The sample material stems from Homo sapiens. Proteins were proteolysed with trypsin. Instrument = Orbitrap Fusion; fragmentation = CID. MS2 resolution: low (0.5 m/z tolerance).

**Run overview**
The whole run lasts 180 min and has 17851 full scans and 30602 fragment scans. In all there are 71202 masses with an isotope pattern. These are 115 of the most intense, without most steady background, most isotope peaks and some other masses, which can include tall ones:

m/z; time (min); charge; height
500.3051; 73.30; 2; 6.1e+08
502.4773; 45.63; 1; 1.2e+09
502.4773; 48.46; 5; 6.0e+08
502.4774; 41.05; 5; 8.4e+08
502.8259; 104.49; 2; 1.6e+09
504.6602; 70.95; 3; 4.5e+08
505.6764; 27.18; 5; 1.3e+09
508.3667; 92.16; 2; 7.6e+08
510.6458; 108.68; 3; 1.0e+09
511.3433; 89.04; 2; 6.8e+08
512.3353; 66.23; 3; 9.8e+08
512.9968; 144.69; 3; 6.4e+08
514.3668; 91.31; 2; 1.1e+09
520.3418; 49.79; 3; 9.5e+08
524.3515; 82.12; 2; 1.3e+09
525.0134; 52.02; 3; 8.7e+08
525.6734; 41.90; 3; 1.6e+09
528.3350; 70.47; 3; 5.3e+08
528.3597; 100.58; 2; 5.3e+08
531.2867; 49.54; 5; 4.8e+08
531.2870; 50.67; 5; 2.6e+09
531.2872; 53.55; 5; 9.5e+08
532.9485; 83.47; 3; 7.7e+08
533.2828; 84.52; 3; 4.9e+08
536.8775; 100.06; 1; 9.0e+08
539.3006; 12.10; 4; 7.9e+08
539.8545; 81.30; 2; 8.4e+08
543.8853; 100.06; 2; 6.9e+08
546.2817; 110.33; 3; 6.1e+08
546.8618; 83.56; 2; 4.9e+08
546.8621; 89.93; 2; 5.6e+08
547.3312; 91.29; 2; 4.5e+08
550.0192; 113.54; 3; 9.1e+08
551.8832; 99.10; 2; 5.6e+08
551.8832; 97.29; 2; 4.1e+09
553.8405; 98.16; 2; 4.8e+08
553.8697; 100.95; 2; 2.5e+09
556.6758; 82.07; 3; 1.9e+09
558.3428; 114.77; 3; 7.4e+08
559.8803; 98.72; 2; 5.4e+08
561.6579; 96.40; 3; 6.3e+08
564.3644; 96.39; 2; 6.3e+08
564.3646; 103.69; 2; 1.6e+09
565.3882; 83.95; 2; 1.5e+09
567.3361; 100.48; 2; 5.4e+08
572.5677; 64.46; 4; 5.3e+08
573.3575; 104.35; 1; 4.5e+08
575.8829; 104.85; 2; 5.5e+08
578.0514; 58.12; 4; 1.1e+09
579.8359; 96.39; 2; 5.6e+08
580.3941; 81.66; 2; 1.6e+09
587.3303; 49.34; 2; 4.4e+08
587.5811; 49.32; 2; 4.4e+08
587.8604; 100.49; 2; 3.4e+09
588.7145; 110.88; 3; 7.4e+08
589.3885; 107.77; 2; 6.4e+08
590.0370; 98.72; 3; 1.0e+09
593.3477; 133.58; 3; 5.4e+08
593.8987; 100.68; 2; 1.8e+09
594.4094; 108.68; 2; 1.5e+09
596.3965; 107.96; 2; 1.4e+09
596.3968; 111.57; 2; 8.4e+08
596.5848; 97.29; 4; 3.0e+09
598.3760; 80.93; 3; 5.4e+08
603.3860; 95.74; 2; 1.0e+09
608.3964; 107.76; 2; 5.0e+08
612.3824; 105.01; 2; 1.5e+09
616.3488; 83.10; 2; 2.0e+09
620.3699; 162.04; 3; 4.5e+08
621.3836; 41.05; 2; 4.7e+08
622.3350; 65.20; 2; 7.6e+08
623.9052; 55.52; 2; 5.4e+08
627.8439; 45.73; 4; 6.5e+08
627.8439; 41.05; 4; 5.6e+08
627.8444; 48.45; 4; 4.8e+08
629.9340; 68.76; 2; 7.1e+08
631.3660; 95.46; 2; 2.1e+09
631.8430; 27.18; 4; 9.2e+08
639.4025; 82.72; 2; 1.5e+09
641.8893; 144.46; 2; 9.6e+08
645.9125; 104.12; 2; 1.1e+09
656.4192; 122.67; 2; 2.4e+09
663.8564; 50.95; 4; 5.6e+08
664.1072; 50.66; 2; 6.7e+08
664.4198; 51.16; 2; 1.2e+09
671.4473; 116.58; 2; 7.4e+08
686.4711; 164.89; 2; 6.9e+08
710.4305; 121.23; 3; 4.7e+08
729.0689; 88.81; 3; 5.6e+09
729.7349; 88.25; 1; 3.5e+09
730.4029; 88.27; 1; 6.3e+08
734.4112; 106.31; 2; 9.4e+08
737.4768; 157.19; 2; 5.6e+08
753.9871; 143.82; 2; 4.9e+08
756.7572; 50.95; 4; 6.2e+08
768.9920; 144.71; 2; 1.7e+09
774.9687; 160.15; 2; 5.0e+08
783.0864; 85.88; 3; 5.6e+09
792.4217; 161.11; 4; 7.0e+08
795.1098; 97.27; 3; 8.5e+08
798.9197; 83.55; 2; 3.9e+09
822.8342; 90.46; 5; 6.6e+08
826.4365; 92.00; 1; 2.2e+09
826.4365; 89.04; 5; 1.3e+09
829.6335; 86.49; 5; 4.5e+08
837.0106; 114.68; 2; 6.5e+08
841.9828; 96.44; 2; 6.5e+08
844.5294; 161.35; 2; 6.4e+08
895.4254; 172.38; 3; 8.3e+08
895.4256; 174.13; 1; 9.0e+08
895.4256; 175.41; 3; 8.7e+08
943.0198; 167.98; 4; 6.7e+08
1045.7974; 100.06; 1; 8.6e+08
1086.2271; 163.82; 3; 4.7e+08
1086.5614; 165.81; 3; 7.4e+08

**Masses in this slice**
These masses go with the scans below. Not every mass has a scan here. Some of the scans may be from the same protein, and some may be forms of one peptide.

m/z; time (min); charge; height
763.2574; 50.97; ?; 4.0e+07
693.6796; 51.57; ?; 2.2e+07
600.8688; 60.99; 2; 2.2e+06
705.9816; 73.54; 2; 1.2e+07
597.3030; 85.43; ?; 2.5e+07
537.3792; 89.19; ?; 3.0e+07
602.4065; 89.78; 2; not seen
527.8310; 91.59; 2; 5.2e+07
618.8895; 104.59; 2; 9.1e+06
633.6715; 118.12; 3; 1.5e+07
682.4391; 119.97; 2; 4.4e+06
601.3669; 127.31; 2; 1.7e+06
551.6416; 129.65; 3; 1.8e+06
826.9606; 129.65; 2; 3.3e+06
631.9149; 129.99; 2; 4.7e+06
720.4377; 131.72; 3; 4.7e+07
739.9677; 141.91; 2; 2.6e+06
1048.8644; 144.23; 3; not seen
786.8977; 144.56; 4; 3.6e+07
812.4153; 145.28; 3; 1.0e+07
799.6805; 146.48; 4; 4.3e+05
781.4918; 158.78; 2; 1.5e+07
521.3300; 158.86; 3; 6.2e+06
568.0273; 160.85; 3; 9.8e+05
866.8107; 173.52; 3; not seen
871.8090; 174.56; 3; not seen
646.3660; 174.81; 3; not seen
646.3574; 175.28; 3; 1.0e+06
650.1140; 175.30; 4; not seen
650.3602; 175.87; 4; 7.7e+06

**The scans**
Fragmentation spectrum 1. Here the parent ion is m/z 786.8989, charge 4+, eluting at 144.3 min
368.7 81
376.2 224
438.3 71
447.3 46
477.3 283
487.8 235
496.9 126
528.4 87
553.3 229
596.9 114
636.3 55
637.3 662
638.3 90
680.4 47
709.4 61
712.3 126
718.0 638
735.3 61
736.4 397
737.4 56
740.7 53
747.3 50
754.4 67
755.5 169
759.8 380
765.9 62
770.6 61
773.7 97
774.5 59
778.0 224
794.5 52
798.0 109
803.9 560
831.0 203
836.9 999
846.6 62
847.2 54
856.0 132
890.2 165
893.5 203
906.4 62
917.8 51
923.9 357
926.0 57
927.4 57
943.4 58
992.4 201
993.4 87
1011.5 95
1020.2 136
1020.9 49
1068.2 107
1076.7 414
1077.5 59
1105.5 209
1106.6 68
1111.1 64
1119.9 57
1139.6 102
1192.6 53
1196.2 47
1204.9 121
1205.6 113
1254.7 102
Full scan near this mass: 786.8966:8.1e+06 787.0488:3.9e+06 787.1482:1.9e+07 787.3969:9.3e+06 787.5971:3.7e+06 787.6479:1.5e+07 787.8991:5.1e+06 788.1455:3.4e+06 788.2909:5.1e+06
Fragment ions:
- y3+, 637.3
- b11++, 718.0
- b17++, 1076.7
- y4+, 736.4
- y2+, 477.3
- y1+, 376.2
- b8+, 1105.5
- b6+, 893.5
- b7+, 992.4
- b16++, 1020.2
- y13++, 856.0
- b7++, 496.9
- b20++, 1204.9
- b9++, 596.9
- b19-H2O++, 1139.6
- b21++, 1254.7
- y3+ M+1, 638.3
- b7+ M+1, 993.4
- y4++, 368.7
- b18-H2O++, 1111.1
- y6+, 906.4
- b14++, 927.4
- y4+ M+1, 737.4
- b9+, 1192.6
- b20-H2O++, 1196.2
Assignment: [+229.1629]-TGPC[+57.0215]FTVISNQMC[+57.0215]QGQLSGIVC[+57.0215]TK[+229.1629]
Reliability: 0.99
Protein: Fibrillin-1 (FBN1, P35555)

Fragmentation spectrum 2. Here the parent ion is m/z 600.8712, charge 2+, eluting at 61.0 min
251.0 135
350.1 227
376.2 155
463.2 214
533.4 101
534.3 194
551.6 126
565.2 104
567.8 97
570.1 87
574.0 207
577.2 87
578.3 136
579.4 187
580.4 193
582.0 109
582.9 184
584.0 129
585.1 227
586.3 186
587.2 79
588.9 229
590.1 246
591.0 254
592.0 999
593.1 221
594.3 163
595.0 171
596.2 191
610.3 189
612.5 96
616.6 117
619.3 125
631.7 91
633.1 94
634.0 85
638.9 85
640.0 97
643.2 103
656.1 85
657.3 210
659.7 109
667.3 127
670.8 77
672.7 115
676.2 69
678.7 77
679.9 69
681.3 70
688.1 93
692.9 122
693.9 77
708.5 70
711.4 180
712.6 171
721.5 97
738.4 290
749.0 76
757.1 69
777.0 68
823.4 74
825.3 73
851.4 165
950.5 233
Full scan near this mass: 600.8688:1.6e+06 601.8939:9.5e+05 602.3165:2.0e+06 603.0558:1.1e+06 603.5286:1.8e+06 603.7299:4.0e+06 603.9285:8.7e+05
Fragment ions:
- precursor-H2O++, 592.0
- y5+, 738.4
- y7+, 950.5
- b3+, 350.1
- b4+, 463.2
- y3+, 534.3
- b5+, 610.3
- y6+, 851.4
- y1+, 376.2
- b2+, 251.0
- b6+, 667.3
- b8+, 825.3
Assignment: LHVIFGGTK[+229.1629]
Reliability: 0.98
Protein: Endoplasmic reticulum transmembrane helix translocase (ATP13A1, Q9HD20)

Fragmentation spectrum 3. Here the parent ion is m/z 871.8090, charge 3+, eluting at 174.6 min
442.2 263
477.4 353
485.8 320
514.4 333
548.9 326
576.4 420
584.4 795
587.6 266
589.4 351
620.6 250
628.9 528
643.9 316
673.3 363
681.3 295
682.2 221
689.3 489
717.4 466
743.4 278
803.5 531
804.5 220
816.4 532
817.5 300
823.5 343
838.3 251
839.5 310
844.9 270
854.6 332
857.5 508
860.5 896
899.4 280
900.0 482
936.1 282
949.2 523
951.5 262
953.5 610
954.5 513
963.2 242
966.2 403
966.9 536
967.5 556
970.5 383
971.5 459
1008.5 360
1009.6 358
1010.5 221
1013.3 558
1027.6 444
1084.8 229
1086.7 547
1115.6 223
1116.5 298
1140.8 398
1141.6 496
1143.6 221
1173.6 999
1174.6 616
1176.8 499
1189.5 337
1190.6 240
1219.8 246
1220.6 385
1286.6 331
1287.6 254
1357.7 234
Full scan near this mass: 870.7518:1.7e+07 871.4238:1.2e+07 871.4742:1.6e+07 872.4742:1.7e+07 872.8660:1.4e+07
Fragment ions:
- y10+, 1173.6
- y10+ M+1, 1174.6
- y8+, 953.5
- b18++, 1013.3
- b19++, 1086.7
- y7+, 816.4
- b11++, 628.9
- b17++, 949.2
- b6+, 857.5
- y6+, 717.4
- b8+, 1027.6
- b22++, 1220.6
- b7+, 970.5
- b4+, 673.3
- y5+, 589.4
- y11+, 1286.6
- y11++, 643.9
- y7+ M+1, 817.5
- y9+, 1116.5
- b16++, 899.4
- y10++, 587.6
- y4+, 442.2
- y11+ M+1, 1287.6
- y12+, 1357.7
- y22++, 1143.6
Assignment: [+229.1629]-VSWAP[+15.9949]ALGSAAALGYHVQFGPLR
Reliability: 0.45
Alternatives: [+229.1629]-VSW[+15.9949]APALGSAAALGYHVQFGPLR (prob. 0.20)
Localization is not certain.
Protein: von Willebrand factor A domain-containing protein 1 (VWA1, Q6PCB0), if the peptide is right

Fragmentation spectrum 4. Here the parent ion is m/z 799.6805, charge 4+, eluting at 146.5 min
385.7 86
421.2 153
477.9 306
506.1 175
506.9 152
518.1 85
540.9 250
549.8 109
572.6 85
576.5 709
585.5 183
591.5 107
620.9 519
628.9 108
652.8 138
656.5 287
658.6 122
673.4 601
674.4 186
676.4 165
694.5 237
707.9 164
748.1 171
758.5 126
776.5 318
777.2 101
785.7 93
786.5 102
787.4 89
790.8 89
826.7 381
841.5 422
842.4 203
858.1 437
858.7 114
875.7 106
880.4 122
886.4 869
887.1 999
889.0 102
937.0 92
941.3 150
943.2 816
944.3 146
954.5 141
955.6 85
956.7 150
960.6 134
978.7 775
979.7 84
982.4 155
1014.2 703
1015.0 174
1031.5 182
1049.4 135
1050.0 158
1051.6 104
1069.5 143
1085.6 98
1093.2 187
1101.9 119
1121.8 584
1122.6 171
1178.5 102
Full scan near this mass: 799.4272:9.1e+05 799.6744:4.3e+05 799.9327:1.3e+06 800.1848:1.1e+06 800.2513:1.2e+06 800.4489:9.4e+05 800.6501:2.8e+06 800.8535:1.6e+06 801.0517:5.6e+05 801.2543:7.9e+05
Fragment ions:
- y8+, 886.4
- y17++, 943.2
- y18++, 978.7
- y19++, 1014.2
- b4+, 673.4
- y22++, 1121.8
- y15++, 858.1
- b6+, 841.5
- y14++, 776.5
- b6+ M+1, 842.4
- y21++, 1093.2
- b4+ M+1, 674.4
- b17++, 941.3
- y28+++, 956.7
- b7+, 954.5
- y12++, 658.6
- y23++, 1178.5
- y15+++, 572.6
- b7+ M+1, 955.6
Assignment: [+229.1629]-VSWAPALGSAAALGYHVQFGPLRGGEAQR
Reliability: 0.99
Protein: von Willebrand factor A domain-containing protein 1 (VWA1, Q6PCB0)

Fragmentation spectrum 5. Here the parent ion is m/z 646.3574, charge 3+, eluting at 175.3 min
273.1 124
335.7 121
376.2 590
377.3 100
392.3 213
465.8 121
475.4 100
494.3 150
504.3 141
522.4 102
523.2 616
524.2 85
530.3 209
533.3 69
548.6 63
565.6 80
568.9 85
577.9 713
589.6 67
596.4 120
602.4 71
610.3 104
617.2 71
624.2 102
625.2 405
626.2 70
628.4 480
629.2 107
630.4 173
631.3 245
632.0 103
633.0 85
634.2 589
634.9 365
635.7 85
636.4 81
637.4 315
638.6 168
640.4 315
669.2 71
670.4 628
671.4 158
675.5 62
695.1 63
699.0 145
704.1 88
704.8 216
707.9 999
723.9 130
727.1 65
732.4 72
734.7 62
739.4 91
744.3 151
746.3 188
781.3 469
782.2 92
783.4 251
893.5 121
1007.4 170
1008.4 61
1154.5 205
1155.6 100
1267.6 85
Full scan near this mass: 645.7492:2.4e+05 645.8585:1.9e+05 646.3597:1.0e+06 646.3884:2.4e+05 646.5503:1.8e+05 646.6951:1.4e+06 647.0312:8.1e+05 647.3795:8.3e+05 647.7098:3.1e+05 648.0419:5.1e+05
Fragment ions:
- b12++, 707.9
- b10++, 577.9
- y3+, 670.4
- y2+, 523.2
- y1+, 376.2
- b11++, 634.2
- b13++, 781.3
- b11-H2O++, 625.2
- precursor-H2O+++, 640.4
- y4+, 783.4
- y4++, 392.3
- b10+, 1154.5
- b6+, 746.3
- b9+, 1007.4
- y3+ M+1, 671.4
- y6++, 494.3
- b12-H2O++, 699.0
- b9++, 504.3
- y3++, 335.7
- b7+, 893.5
- y5++, 465.8
- y8++, 596.4
- b10+ M+1, 1155.6
- y1+ M+1, 377.3
- b11+, 1267.6
- b10-H2O++, 568.9
- y2+ M+1, 524.2
- b5+, 675.5
- b9+ M+1, 1008.4
Assignment: [+229.1629]-SLSGTAFGGFLM[+15.9949]FK[+229.1629]
Reliability: 0.99
Protein: Multimerin-2 (MMRN2, Q9H8L6)

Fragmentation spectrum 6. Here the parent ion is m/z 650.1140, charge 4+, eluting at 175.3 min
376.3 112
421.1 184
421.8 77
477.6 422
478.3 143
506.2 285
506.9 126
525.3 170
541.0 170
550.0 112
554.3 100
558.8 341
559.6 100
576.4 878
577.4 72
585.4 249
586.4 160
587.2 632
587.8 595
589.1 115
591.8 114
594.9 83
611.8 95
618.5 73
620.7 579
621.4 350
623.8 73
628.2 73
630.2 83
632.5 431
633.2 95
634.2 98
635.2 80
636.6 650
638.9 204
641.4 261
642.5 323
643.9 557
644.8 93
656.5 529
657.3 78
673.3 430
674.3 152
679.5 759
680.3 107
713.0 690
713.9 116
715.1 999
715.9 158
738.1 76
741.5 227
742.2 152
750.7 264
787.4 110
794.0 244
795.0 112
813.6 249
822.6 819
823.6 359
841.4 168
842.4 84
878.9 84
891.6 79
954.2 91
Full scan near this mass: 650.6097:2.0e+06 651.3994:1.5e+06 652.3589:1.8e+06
Compared with scan 4, this peptide measures about 598.27 Da lighter. The peaks in common include scan 4's b4+ and b6+. Moved by the same mass, divided by the ion's charge: that scan's y15++ to 558.8 (y9++ here), y17++ to 643.9 (y11++ here), y18++ to 679.5 (y12++ here), y19++ to 715.1 (y13++ here), y21++ to 794.0 (y15++ here).
Fragment ions:
- y13++, 715.1
- y16++, 822.6
- y12++, 679.5
- b13++, 713.0
- b11++, 620.7
- y11++, 643.9
- b12++, 656.5
- b4+, 673.3
- y9++, 558.8
- y19+++, 642.5
- y14++, 750.7
- y15++, 794.0
- b14++, 741.5
- b6+, 841.4
- b4+ M+1, 674.3
- b6+ M+1, 842.4
- y17++, 878.9
- b16++, 891.6
Assignment: [+229.1629]-VSWAPALGSAAALGYHVQFGPLR
Reliability: 0.99
Protein: von Willebrand factor A domain-containing protein 1 (VWA1, Q6PCB0)

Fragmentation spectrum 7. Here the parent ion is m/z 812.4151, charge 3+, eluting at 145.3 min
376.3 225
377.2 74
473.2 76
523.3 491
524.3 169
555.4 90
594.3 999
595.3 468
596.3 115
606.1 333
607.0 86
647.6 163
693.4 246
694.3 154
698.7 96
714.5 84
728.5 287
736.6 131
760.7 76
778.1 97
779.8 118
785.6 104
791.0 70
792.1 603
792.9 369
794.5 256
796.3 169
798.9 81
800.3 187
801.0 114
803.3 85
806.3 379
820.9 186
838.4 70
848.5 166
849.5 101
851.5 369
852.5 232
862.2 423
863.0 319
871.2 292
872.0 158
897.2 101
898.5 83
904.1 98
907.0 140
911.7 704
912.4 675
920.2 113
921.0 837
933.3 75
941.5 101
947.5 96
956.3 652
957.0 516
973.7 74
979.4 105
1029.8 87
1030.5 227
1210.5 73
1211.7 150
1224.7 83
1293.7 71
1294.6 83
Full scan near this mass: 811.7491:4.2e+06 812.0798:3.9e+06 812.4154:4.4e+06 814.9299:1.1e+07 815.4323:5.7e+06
Fragment ions:
- y3+, 594.3
- b16++, 957.0
- y2+, 523.3
- y3+ M+1, 595.3
- precursor-H2O+++, 806.3
- y6+, 851.5
- y5+, 794.5
- y4+, 693.4
- y6+ M+1, 852.5
- b17++, 1030.5
- y1+, 376.3
- y2+ M+1, 524.3
- y7+ or b7-NH3+, 979.4
- b8++, 555.4
- b2+, 473.2
- y1+ M+1, 377.2
Assignment: [+229.1629]-GWGPHCEICPFQGTVAFK[+229.1629]
Reliability: 0.99
Protein: Fibrillin-1 (FBN1, P35555)

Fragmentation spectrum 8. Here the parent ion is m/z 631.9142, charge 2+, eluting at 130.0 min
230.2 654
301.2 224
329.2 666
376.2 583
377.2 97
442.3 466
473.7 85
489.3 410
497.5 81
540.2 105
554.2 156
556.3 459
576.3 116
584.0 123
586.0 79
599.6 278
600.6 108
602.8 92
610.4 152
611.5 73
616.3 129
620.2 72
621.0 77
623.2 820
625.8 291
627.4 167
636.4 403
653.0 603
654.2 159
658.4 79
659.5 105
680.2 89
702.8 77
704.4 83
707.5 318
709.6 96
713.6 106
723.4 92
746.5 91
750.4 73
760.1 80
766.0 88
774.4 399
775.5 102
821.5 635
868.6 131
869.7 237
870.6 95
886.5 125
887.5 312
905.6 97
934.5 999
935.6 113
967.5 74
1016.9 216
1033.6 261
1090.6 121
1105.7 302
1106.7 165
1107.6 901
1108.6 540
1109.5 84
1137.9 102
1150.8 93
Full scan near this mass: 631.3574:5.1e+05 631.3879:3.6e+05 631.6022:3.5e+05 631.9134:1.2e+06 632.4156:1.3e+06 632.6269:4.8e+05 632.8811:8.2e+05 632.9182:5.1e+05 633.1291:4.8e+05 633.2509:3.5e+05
Fragment ions:
- y6+, 934.5
- precursor-H2O++, 623.2
- b1+, 329.2
- y5+, 821.5
- y1+, 376.2
- b2+, 442.3
- b3+, 556.3
- y2+, 489.3
- y3+, 636.4
- b5+, 774.4
- y4+, 707.5
- b6+, 887.5
- a1+, 301.2
- b4+, 627.4
- b4-NH3+, 610.4
- y6+ M+1, 935.6
- b5+ M+1, 775.5
- y1+ M+1, 377.2
- b4-NH3+ M+1, 611.5
Assignment: [+229.1629]-VLNAFLK[+229.1629]
Reliability: 0.99
Protein: Nesprin-1 (SYNE1, Q8NF91)

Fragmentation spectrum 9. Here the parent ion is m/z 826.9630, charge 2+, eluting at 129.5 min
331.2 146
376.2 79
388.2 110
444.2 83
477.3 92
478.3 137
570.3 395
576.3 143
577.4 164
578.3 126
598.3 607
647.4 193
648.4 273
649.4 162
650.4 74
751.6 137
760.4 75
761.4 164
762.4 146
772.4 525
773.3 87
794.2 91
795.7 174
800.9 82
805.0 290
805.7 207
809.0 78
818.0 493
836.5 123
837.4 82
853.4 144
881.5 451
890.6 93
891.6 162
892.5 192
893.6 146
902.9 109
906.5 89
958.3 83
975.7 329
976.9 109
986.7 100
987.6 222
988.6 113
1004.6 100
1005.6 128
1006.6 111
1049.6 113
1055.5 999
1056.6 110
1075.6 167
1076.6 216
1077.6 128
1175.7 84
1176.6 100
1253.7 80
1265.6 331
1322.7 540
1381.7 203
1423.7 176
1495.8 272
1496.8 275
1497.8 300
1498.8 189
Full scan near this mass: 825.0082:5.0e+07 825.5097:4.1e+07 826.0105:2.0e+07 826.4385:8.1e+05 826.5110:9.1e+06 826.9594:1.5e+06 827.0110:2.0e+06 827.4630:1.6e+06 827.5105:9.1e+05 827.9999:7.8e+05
Fragment ions:
- y9+, 1055.5
- b4+, 598.3
- y12+, 1322.7
- y7+, 772.4
- precursor-H2O++, 818.0
- b6+, 881.5
- a4+, 570.3
- y11+, 1265.6
- b11+, 1381.7
- b1+, 331.2
- b8+, 1049.6
- y9+ M+1, 1056.6
- b2+, 388.2
- y7+ M+1, 773.3
- y8+, 958.3
- b10+, 1253.7
Assignment: [+229.1629]-TGPLPWPAGFQPR
Reliability: 0.99
Protein: Lethal(2) giant larvae protein homolog 1 (LLGL1, Q15334)

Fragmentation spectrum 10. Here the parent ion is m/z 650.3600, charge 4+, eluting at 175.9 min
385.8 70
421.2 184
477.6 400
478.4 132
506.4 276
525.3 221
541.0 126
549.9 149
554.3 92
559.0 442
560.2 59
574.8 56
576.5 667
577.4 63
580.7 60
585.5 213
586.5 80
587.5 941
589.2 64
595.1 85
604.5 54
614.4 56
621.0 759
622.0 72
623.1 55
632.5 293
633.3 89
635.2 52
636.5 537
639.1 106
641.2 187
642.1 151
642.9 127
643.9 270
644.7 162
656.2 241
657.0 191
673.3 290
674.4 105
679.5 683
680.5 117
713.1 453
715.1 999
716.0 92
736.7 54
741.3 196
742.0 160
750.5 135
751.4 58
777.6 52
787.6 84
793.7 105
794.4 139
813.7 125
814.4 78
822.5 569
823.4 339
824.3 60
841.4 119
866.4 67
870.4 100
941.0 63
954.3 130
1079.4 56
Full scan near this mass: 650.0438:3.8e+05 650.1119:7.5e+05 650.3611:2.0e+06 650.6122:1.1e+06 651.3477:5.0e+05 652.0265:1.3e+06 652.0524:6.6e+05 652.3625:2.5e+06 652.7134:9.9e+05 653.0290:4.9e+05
Fragment ions:
- y13++, 715.1
- y10++, 587.5
- b11++, 621.0
- y12++, 679.5
- y16++, 822.5
- b13++, 713.1
- y9++, 559.0
- b4+, 673.3
- y11++, 643.9
- y15++, 794.4
- y14++, 750.5
- b6+, 841.4
- b4+ M+1, 674.4
- y5+, 589.2
- b17++, 941.0
Assignment: [+229.1629]-VSWAPALGSAAALGYHVQFGPLR isolated at M+1
Reliability: 0.90
Protein: von Willebrand factor A domain-containing protein 1 (VWA1, Q6PCB0)

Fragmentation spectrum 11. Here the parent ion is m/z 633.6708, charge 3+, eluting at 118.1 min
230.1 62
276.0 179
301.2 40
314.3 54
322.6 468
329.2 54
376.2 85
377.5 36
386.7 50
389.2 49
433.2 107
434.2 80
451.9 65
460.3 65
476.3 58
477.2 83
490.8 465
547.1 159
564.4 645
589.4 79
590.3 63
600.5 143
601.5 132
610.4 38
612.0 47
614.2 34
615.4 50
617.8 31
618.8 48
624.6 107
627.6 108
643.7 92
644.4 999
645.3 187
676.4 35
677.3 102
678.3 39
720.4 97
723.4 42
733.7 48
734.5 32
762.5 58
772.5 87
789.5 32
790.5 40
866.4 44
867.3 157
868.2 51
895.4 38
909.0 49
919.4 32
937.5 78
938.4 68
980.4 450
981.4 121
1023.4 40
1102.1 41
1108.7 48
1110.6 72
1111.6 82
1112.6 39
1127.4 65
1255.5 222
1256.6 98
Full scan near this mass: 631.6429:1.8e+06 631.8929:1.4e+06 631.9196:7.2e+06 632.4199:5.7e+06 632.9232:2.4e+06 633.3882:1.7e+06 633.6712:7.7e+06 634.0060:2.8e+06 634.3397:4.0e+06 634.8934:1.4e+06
Fragment ions:
- y4+, 644.4
- b7++, 564.4
- y4++, 322.6
- b6++, 490.8
- b6+, 980.4
- b8+, 1255.5
- y4+ M+1, 645.3
- b5+, 867.3
- b6+ M+1, 981.4
- precursor-H2O+++, 627.6
- y2+, 433.2
- b9++, 677.3
- b8+ M+1, 1256.6
- b4+ or y10++, 720.4
- y5+, 772.5
- y1+, 376.2
- b7+, 1127.4
- y6++, 460.3
- b11++, 762.5
- b5+ M+1, 868.2
- y5++, 386.7
- b1+, 301.2
- y6+, 919.4
Assignment: [+229.1629]-AC[+57.0215]C[+57.0215]VFIFQPNGK[+229.1629]
Reliability: 0.99
Protein: Tripartite motif-containing protein 2 (TRIM2, Q9C040)

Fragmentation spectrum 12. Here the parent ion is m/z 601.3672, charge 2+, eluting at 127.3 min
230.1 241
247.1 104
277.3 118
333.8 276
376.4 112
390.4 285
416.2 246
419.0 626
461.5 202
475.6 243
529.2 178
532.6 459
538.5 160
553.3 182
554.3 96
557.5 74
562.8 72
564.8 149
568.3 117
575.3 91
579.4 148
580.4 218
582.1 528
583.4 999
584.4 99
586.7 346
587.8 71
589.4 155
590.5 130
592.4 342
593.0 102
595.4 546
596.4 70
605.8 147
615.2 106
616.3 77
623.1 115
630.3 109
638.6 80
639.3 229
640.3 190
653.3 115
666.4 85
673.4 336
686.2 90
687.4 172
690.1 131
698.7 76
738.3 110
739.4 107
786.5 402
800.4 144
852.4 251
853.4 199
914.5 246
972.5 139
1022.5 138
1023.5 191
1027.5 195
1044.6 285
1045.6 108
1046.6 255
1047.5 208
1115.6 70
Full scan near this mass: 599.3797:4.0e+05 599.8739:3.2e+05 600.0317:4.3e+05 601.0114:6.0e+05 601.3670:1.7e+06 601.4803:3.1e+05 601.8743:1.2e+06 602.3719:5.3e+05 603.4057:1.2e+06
Fragment ions:
- y7+, 786.5
- precursor-H2O++, 592.4
- y6+, 673.4
- b1+, 416.2
- b6+, 914.5
- b7+, 1027.5
- b2+, 529.2
- b4+, 687.4
- b5+, 800.4
- b3+, 630.3
Assignment: [+229.1629]-WLTGLNLR
Reliability: 0.90
Protein: Chondroadherin-like protein (CHADL, Q6NUI6)

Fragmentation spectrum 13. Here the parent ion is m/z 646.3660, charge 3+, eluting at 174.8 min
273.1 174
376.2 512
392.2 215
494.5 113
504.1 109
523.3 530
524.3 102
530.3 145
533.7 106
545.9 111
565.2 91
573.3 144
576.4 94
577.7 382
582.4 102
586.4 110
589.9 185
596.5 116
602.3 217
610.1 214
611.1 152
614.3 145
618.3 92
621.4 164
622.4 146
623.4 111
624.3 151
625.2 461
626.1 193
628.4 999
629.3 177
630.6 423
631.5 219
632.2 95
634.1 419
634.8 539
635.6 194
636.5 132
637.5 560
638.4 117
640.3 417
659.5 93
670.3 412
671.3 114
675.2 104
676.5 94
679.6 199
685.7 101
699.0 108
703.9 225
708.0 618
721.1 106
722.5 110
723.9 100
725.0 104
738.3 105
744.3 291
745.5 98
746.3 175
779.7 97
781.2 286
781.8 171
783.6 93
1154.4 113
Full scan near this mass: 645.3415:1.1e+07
Same precursor as scan 5 and at about the same time. Shared peaks include scan 5's b10++, b12++, y1+, y2+, y3+, y4+, y6++ and y8++.
Fragment ions:
- b12++, 708.0
- b11++, 634.8
- y2+, 523.3
- y1+, 376.2
- b11-H2O++, 625.2
- precursor-H2O+++, 640.3
- y3+, 670.3
- b10++, 577.7
- b6+, 746.3
- y8++, 596.5
- y3+ M+1, 671.3
- y6++, 494.5
- b10+, 1154.4
- b9++, 504.1
- b12-H2O++, 699.0
- b5+, 675.2
- y2+ M+1, 524.3
- y4+, 783.6
Assignment: [+229.1629]-SLSGTAFGGFLM[+15.9949]FK[+229.1629]
Reliability: 0.90
Protein: Multimerin-2 (MMRN2, Q9H8L6)

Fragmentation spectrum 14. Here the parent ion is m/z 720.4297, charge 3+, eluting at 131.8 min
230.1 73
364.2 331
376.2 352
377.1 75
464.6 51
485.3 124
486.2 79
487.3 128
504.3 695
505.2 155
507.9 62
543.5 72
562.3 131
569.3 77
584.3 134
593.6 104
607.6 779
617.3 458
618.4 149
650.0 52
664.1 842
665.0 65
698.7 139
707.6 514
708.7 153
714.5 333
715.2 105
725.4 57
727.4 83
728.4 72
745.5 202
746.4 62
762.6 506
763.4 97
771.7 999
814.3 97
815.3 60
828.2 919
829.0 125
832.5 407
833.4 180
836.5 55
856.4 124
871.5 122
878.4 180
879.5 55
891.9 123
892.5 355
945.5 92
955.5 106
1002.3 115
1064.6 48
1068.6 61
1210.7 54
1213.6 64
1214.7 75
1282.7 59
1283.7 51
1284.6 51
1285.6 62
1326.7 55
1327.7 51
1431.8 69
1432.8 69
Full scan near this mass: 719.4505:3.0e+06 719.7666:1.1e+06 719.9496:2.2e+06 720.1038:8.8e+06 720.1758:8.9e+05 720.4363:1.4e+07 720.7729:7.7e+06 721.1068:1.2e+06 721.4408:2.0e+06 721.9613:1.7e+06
Fragment ions:
- b12++, 771.7
- b13++, 828.2
- b10++, 664.1
- b9++, 607.6
- y2+, 504.3
- b11++, 707.6
- y3+, 617.3
- y5+, 832.5
- b14++, 892.5
- y1+, 376.2
- precursor-H2O+++, 714.5
- b4++, 364.2
- y4+, 745.5
- y5+ M+1, 833.4
- y2+ M+1, 505.2
- y3+ M+1, 618.4
- a3+, 584.3
- y2-NH3+, 487.3
- b5+ or y5-H2O+, 814.3
- y6+, 945.5
- b4+, 727.4
- y1+ M+1, 377.1
- b9+, 1214.7
- b8++, 543.5
- y11+, 1432.8
- b7++, 507.9
- y4+ M+1, 746.4
- b8-NH3+, 1068.6
Assignment: [+229.1629]-IRIDSLSAQ[+0.9840]LSQLQK[+229.1629]
Reliability: 0.65
Alternatives: [+229.1629]-IRIDSLSAQLSQLQK[+229.1629] isolated at M+1 (prob. 0.25)
A deamidated peptide is hard to tell from a heavier isotope of the unmodified one.
Protein: Prelamin-A/C (LMNA, P02545)

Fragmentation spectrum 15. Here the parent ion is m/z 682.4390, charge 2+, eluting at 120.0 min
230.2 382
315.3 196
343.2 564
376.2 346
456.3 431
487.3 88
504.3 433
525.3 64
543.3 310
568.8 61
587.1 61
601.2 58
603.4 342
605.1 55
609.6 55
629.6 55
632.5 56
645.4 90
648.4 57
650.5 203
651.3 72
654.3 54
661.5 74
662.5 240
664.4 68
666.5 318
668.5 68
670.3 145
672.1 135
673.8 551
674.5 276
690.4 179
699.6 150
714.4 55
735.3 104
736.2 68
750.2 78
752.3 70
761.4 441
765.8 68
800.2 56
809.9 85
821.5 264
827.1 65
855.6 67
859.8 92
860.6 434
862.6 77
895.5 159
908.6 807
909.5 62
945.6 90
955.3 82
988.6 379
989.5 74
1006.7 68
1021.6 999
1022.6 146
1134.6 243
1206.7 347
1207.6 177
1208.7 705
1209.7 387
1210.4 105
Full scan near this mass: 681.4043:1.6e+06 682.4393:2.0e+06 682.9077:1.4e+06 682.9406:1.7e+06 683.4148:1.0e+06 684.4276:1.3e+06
Fragment ions:
- y7+, 1021.6
- y6+, 908.6
- b1+, 343.2
- precursor-H2O++, 673.8
- b5+, 761.4
- b6+, 860.6
- y2+, 504.3
- b2+, 456.3
- b7+, 988.6
- y1+, 376.2
- y3+, 603.4
- b3+, 543.3
- y4+, 674.5
- y5+, 821.5
- a1+, 315.3
- b4+, 690.4
- y7+ M+1, 1022.6
- y2-NH3+, 487.3
- b7+ M+1, 989.5
- b3-H2O+, 525.3
- y6+ M+1, 909.5
Assignment: [+229.1629]-IISFAVQK[+229.1629]
Reliability: 0.99
Protein: Nesprin-1 (SYNE1, Q8NF91)

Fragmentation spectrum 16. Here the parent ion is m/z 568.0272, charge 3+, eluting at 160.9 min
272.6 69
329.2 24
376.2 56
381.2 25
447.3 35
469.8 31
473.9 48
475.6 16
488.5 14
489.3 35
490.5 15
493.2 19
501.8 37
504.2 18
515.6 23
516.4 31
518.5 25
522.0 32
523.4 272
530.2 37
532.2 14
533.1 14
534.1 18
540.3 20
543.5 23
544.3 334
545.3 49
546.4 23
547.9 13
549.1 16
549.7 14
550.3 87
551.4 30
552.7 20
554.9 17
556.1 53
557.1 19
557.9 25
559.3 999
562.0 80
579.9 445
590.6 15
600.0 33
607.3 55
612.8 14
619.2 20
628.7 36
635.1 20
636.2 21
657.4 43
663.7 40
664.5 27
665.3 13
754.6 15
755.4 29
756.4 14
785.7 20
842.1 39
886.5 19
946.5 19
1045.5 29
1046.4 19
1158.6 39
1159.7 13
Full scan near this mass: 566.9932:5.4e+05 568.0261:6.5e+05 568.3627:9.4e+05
Fragment ions:
- b9++, 579.9
- y3+, 544.3
- b8++, 523.4
- precursor-H2O+++, 562.0
- y3++, 272.6
- y1+, 376.2
- y10-H2O++, 607.3
- y3+ M+1, 545.3
- b7++, 473.9
- y4+, 657.4
- b9+, 1158.6
- y2+, 447.3
- b8+, 1045.5
- y4++, 329.2
- b3-H2O+, 540.3
- b8+ M+1, 1046.4
- b7+, 946.5
- b9+ M+1, 1159.7
Assignment: [+229.1629]-QLSALGFVIPAK[+229.1629]
Reliability: 0.99
Protein: Cytoplasmic dynein 2 heavy chain 1 (DYNC2H1, Q8NCM8)

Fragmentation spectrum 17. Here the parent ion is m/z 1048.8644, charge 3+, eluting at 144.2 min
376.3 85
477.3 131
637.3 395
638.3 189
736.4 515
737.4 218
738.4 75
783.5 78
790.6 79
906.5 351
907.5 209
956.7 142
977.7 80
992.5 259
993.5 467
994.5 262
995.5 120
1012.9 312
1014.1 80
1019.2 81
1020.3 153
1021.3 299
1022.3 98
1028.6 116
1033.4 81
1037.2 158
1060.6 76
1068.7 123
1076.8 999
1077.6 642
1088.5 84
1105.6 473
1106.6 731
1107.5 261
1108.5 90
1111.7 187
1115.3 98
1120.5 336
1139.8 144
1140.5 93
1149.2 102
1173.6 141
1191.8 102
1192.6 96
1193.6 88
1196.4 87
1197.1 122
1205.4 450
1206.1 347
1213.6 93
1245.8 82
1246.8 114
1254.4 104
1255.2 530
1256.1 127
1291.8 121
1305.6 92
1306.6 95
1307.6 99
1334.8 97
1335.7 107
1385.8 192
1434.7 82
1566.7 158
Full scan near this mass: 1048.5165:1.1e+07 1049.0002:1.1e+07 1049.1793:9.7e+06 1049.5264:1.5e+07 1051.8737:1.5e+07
Same neutral mass as scan 1, at another charge and at about the same time. Shared peaks include that scan's b8+, b9+, b20++, y1+, y2+, y3+, y4+ and y6+.
Fragment ions:
- b17++ or y17++, 1076.8
- y8+, 1106.6
- y4+, 736.4
- b8+, 1105.6
- y7+, 993.5
- b20++, 1205.4
- y3+, 637.3
- y6+, 906.5
- b18++, 1120.5
- y7+ M+1, 994.5
- y8+ M+1, 1107.5
- b7+, 992.5
- y4+ M+1, 737.4
- y6+ M+1, 907.5
- y3+ M+1, 638.3
- y16++ or b16++, 1020.3
- y2+, 477.3
- y10+, 1291.8
- b22++, 1334.8
- b9+, 1192.6
- b10+, 1306.6
- b9+ M+1, 1193.6
- y1+, 376.3
- y8-H2O+ or b8-NH3+, 1088.5
- b11+, 1434.7
- y12++, 790.6
- b12++, 783.5
Assignment: [+229.1629]-TGPC[+57.0215]FTVISNQMC[+57.0215]QGQLSGIVC[+57.0215]TK[+229.1629]
Reliability: 0.99
Protein: Fibrillin-1 (FBN1, P35555)

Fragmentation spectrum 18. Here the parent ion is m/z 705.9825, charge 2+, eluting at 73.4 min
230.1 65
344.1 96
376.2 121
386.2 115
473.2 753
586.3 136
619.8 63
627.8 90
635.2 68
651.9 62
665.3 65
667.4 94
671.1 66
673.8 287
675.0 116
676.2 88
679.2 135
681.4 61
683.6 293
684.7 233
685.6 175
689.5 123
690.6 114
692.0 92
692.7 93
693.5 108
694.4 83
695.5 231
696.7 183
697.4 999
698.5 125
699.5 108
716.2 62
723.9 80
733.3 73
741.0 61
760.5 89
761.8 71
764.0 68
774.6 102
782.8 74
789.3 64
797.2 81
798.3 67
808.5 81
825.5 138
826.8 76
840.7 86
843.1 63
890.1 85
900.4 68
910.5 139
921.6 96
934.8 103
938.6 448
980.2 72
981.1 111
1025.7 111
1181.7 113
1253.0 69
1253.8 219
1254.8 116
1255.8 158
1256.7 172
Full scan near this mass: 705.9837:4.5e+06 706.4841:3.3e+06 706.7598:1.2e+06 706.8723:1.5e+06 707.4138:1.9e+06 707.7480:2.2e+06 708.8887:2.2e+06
Fragment ions:
- y2+, 473.2
- b6+, 938.6
- b5+, 825.5
- y3+, 586.3
- y1+, 376.2
- b1+, 386.2
- y7+, 1025.7
- b6-NH3+, 921.6
- b5-NH3+, 808.5
- y4-H2O+, 681.4
Assignment: [+229.1629]-RVQVILPK[+229.1629]
Reliability: 0.99
Protein: Glia-derived nexin (SERPINE2, P07093)

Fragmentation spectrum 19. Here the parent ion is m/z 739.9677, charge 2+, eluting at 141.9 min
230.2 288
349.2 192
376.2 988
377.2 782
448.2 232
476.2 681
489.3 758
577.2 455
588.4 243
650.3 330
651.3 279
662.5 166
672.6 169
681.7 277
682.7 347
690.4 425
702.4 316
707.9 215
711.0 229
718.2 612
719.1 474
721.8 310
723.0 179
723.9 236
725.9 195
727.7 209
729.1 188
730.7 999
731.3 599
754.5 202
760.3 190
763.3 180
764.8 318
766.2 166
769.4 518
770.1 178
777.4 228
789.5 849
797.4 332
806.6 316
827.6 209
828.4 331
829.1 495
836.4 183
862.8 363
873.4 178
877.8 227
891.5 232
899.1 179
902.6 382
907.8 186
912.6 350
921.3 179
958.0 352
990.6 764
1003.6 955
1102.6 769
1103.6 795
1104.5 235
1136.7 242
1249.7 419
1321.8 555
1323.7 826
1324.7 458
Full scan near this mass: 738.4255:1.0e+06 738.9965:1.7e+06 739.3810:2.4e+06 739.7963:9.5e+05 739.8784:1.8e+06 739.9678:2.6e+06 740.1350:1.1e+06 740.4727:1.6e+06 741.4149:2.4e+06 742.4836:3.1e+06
Fragment ions:
- precursor-H2O++, 730.7
- y1+, 376.2
- y7+, 1003.6
- y5+, 789.5
- b8+, 1103.6
- y8+, 1102.6
- b7+, 990.6
- y2+, 489.3
- b2+, 476.2
- b3+, 577.2
- b4+, 690.4
- y6+, 902.6
- y4+, 702.4
- y3+, 588.4
- b8+ M+1, 1104.5
- a2+, 448.2
- b6+, 891.5
- b5+, 777.4
- a1+, 349.2
- b6-H2O+, 873.4
Assignment: [+229.1629]-FVTLSNVLK[+229.1629]
Reliability: 0.99
Protein: Nesprin-1 (SYNE1, Q8NF91)

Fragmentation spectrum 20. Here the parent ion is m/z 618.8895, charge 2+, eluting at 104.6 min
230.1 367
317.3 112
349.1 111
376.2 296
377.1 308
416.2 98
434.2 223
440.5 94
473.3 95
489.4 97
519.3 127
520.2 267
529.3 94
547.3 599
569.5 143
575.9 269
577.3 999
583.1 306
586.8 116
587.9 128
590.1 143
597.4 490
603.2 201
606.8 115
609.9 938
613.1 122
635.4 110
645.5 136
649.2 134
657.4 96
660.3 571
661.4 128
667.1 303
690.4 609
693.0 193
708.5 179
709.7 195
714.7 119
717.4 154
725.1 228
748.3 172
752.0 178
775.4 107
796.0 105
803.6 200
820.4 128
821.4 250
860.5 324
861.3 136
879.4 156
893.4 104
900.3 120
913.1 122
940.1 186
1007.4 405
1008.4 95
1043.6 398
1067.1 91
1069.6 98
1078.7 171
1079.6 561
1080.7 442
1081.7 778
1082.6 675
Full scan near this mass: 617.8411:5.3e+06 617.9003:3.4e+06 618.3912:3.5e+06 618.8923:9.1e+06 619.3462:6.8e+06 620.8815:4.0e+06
Fragment ions:
- y4+, 577.3
- precursor-H2O++, 609.9
- y5+, 690.4
- b3+, 547.3
- b4+, 660.3
- y7+, 860.5
- b1+, 377.1
- y1+, 376.2
- y3+, 520.2
- b2+, 434.2
- b5+, 717.4
- b4+ M+1, 661.4
- a3+, 519.3
- a1+, 349.1
- b2-H2O+, 416.2
- b3-H2O+, 529.3
Assignment: [+229.1629]-FGLLGGSK[+229.1629]
Reliability: 0.99
Protein: 1-acyl-sn-glycerol-3-phosphate acyltransferase delta (AGPAT4, Q9NRZ5)

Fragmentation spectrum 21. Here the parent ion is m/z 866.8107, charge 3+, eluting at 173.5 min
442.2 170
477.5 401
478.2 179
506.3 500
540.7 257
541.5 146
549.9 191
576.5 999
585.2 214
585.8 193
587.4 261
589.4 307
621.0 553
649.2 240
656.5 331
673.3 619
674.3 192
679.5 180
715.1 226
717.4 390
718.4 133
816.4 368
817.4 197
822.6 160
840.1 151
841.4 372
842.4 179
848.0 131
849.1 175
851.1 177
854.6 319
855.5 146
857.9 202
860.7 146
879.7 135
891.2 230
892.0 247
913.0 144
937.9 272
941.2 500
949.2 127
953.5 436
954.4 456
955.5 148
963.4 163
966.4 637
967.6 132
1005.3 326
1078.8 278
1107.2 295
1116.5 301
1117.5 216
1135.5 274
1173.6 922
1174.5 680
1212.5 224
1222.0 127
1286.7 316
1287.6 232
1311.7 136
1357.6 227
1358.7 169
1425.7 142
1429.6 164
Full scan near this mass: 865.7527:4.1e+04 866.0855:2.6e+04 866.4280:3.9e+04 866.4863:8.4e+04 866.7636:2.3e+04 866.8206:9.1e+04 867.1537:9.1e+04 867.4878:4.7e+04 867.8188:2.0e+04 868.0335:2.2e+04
Fragment ions:
- y10+, 1173.6
- y10+ M+1, 1174.5
- b4+, 673.3
- b11++, 621.0
- b17++, 941.2
- b7+, 954.4
- y8+, 953.5
- y6+, 717.4
- b6+, 841.4
- y7+, 816.4
- b12++, 656.5
- b18++, 1005.3
- y11+, 1286.7
- y5+, 589.4
- y9+, 1116.5
- b20++, 1107.2
- b19++, 1078.8
- y10++, 587.4
- y11+ M+1, 1287.6
- y12+, 1357.6
- y13++, 715.1
- y9+ M+1, 1117.5
- y7+ M+1, 817.4
- b4+ M+1, 674.3
- y12++, 679.5
- b6+ M+1, 842.4
- y4+, 442.2
- y12+ M+1, 1358.7
- y16++, 822.6
- b7+ M+1, 955.5
- precursor-H2O+++, 860.7
- b12+, 1311.7
- y6+ M+1, 718.4
Assignment: [+229.1629]-VSWAPALGSAAALGYHVQFGPLR isolated at M+1
Reliability: 0.90
Protein: von Willebrand factor A domain-containing protein 1 (VWA1, Q6PCB0)

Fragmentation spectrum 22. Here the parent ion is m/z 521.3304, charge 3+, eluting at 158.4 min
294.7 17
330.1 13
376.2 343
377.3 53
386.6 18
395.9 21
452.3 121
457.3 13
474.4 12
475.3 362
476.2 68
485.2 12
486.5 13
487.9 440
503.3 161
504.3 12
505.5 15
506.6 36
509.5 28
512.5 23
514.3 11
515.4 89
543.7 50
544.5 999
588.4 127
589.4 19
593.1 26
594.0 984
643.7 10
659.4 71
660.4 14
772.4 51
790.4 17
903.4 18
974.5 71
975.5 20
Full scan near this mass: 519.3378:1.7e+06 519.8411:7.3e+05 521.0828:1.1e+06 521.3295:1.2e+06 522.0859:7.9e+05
Fragment ions:
- b8++, 544.5
- b9++, 594.0
- b7++, 487.9
- y2+, 475.3
- y1+, 376.2
- y3+, 588.4
- b6++ or y6-H2O++, 452.3
- precursor-H2O+++, 515.4
- b7+, 974.5
- y4+, 659.4
- y2+ M+1, 476.2
- y1+ M+1, 377.3
- b7+ M+1, 975.5
- y3+ M+1, 589.4
- y4+ M+1, 660.4
Assignment: [+229.1629]-AIRADFALVK[+229.1629]
Reliability: 0.90
Protein: Succinyl-CoA:3-ketoacid coenzyme A transferase 2, mitochondrial (OXCT2, Q9BYC2)

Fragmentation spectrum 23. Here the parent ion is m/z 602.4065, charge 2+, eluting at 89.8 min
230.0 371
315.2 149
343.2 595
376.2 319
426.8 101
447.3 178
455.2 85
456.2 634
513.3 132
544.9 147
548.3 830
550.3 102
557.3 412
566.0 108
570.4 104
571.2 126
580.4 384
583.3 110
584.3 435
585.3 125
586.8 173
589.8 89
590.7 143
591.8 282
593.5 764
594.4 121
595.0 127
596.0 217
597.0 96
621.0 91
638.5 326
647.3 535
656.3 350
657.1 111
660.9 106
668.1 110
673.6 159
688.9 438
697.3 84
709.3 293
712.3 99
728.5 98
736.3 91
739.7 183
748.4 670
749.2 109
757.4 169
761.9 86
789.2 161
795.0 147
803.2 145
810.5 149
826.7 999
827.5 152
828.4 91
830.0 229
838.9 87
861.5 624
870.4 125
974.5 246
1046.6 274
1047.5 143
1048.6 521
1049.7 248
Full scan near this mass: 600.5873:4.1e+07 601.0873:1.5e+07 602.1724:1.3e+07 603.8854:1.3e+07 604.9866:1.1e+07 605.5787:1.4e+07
Fragment ions:
- y3+, 548.3
- precursor-H2O++, 593.5
- y5+, 748.4
- b2+, 456.2
- y6+, 861.5
- b1+, 343.2
- y4+, 647.3
- b3+, 557.3
- b4+, 656.3
- y1+, 376.2
- y2+, 447.3
- b5+, 757.4
- b6-H2O+, 810.5
- a1+, 315.2
Assignment: [+229.1629]-LLTVTAK[+229.1629]
Reliability: 0.99
Protein: A-type potassium channel modulatory protein DPP6 (DPP6, P42658)

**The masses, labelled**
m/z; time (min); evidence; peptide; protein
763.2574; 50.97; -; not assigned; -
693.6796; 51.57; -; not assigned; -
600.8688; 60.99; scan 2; LHVIFGGTK[+229.1629]; ATP13A1
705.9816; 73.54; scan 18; [+229.1629]-RVQVILPK[+229.1629]; SERPINE2
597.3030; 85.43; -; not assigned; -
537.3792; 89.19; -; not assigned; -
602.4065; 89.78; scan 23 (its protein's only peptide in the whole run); [+229.1629]-LLTVTAK[+229.1629]; DPP6 (rests on one peptide)
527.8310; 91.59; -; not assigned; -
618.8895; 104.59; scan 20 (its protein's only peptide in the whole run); [+229.1629]-FGLLGGSK[+229.1629]; AGPAT4 (rests on one peptide)
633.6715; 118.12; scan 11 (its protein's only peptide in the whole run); [+229.1629]-AC[+57.0215]C[+57.0215]VFIFQPNGK[+229.1629]; TRIM2 (rests on one peptide)
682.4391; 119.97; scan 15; [+229.1629]-IISFAVQK[+229.1629]; SYNE1
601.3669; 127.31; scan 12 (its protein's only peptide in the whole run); [+229.1629]-WLTGLNLR; CHADL (rests on one peptide)
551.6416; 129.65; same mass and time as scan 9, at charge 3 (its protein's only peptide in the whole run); [+229.1629]-TGPLPWPAGFQPR; LLGL1 (rests on one peptide)
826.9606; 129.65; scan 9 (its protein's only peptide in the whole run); [+229.1629]-TGPLPWPAGFQPR; LLGL1 (rests on one peptide)
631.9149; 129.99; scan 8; [+229.1629]-VLNAFLK[+229.1629]; SYNE1
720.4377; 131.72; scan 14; [+229.1629]-IRIDSLSAQ[+0.9840]LSQLQK[+229.1629] (uncertain); LMNA
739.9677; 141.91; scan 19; [+229.1629]-FVTLSNVLK[+229.1629]; SYNE1
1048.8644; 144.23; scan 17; [+229.1629]-TGPC[+57.0215]FTVISNQMC[+57.0215]QGQLSGIVC[+57.0215]TK[+229.1629]; FBN1
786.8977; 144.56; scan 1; [+229.1629]-TGPC[+57.0215]FTVISNQMC[+57.0215]QGQLSGIVC[+57.0215]TK[+229.1629]; FBN1
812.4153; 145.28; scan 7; [+229.1629]-GWGPHCEICPFQGTVAFK[+229.1629]; FBN1
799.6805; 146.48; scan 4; [+229.1629]-VSWAPALGSAAALGYHVQFGPLRGGEAQR; VWA1
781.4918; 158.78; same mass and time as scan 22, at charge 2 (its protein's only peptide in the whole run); [+229.1629]-AIRADFALVK[+229.1629]; OXCT2 (rests on one peptide)
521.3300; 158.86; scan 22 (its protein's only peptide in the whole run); [+229.1629]-AIRADFALVK[+229.1629]; OXCT2 (rests on one peptide)
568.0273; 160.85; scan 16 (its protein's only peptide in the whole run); [+229.1629]-QLSALGFVIPAK[+229.1629]; DYNC2H1 (rests on one peptide)
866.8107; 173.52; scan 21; [+229.1629]-VSWAPALGSAAALGYHVQFGPLR isolated at M+1; VWA1
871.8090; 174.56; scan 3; [+229.1629]-VSWAP[+15.9949]ALGSAAALGYHVQFGPLR (only a guess); VWA1, if the peptide is right
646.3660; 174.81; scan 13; [+229.1629]-SLSGTAFGGFLM[+15.9949]FK[+229.1629]; MMRN2
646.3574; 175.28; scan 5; [+229.1629]-SLSGTAFGGFLM[+15.9949]FK[+229.1629]; MMRN2
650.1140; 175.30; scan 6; [+229.1629]-VSWAPALGSAAALGYHVQFGPLR; VWA1
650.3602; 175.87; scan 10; [+229.1629]-VSWAPALGSAAALGYHVQFGPLR isolated at M+1; VWA1

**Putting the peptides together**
- Scans 1, 7 and 17: 2 peptides of Fibrillin-1 (FBN1, P35555). These scans cover residues 183-206 and 2370-2387 of its 2871 residues.
- Scans 4, 6, 10 and 21: 2 peptides of von Willebrand factor A domain-containing protein 1 (VWA1, Q6PCB0). These scans cover residues 350-378 of its 445 residues. Scan 3 may belong here too.
- Scans 8, 15 and 19: 3 peptides of Nesprin-1 (SYNE1, Q8NF91). These scans cover residues 882-890, 974-980 and 6651-6658 of its 8797 residues.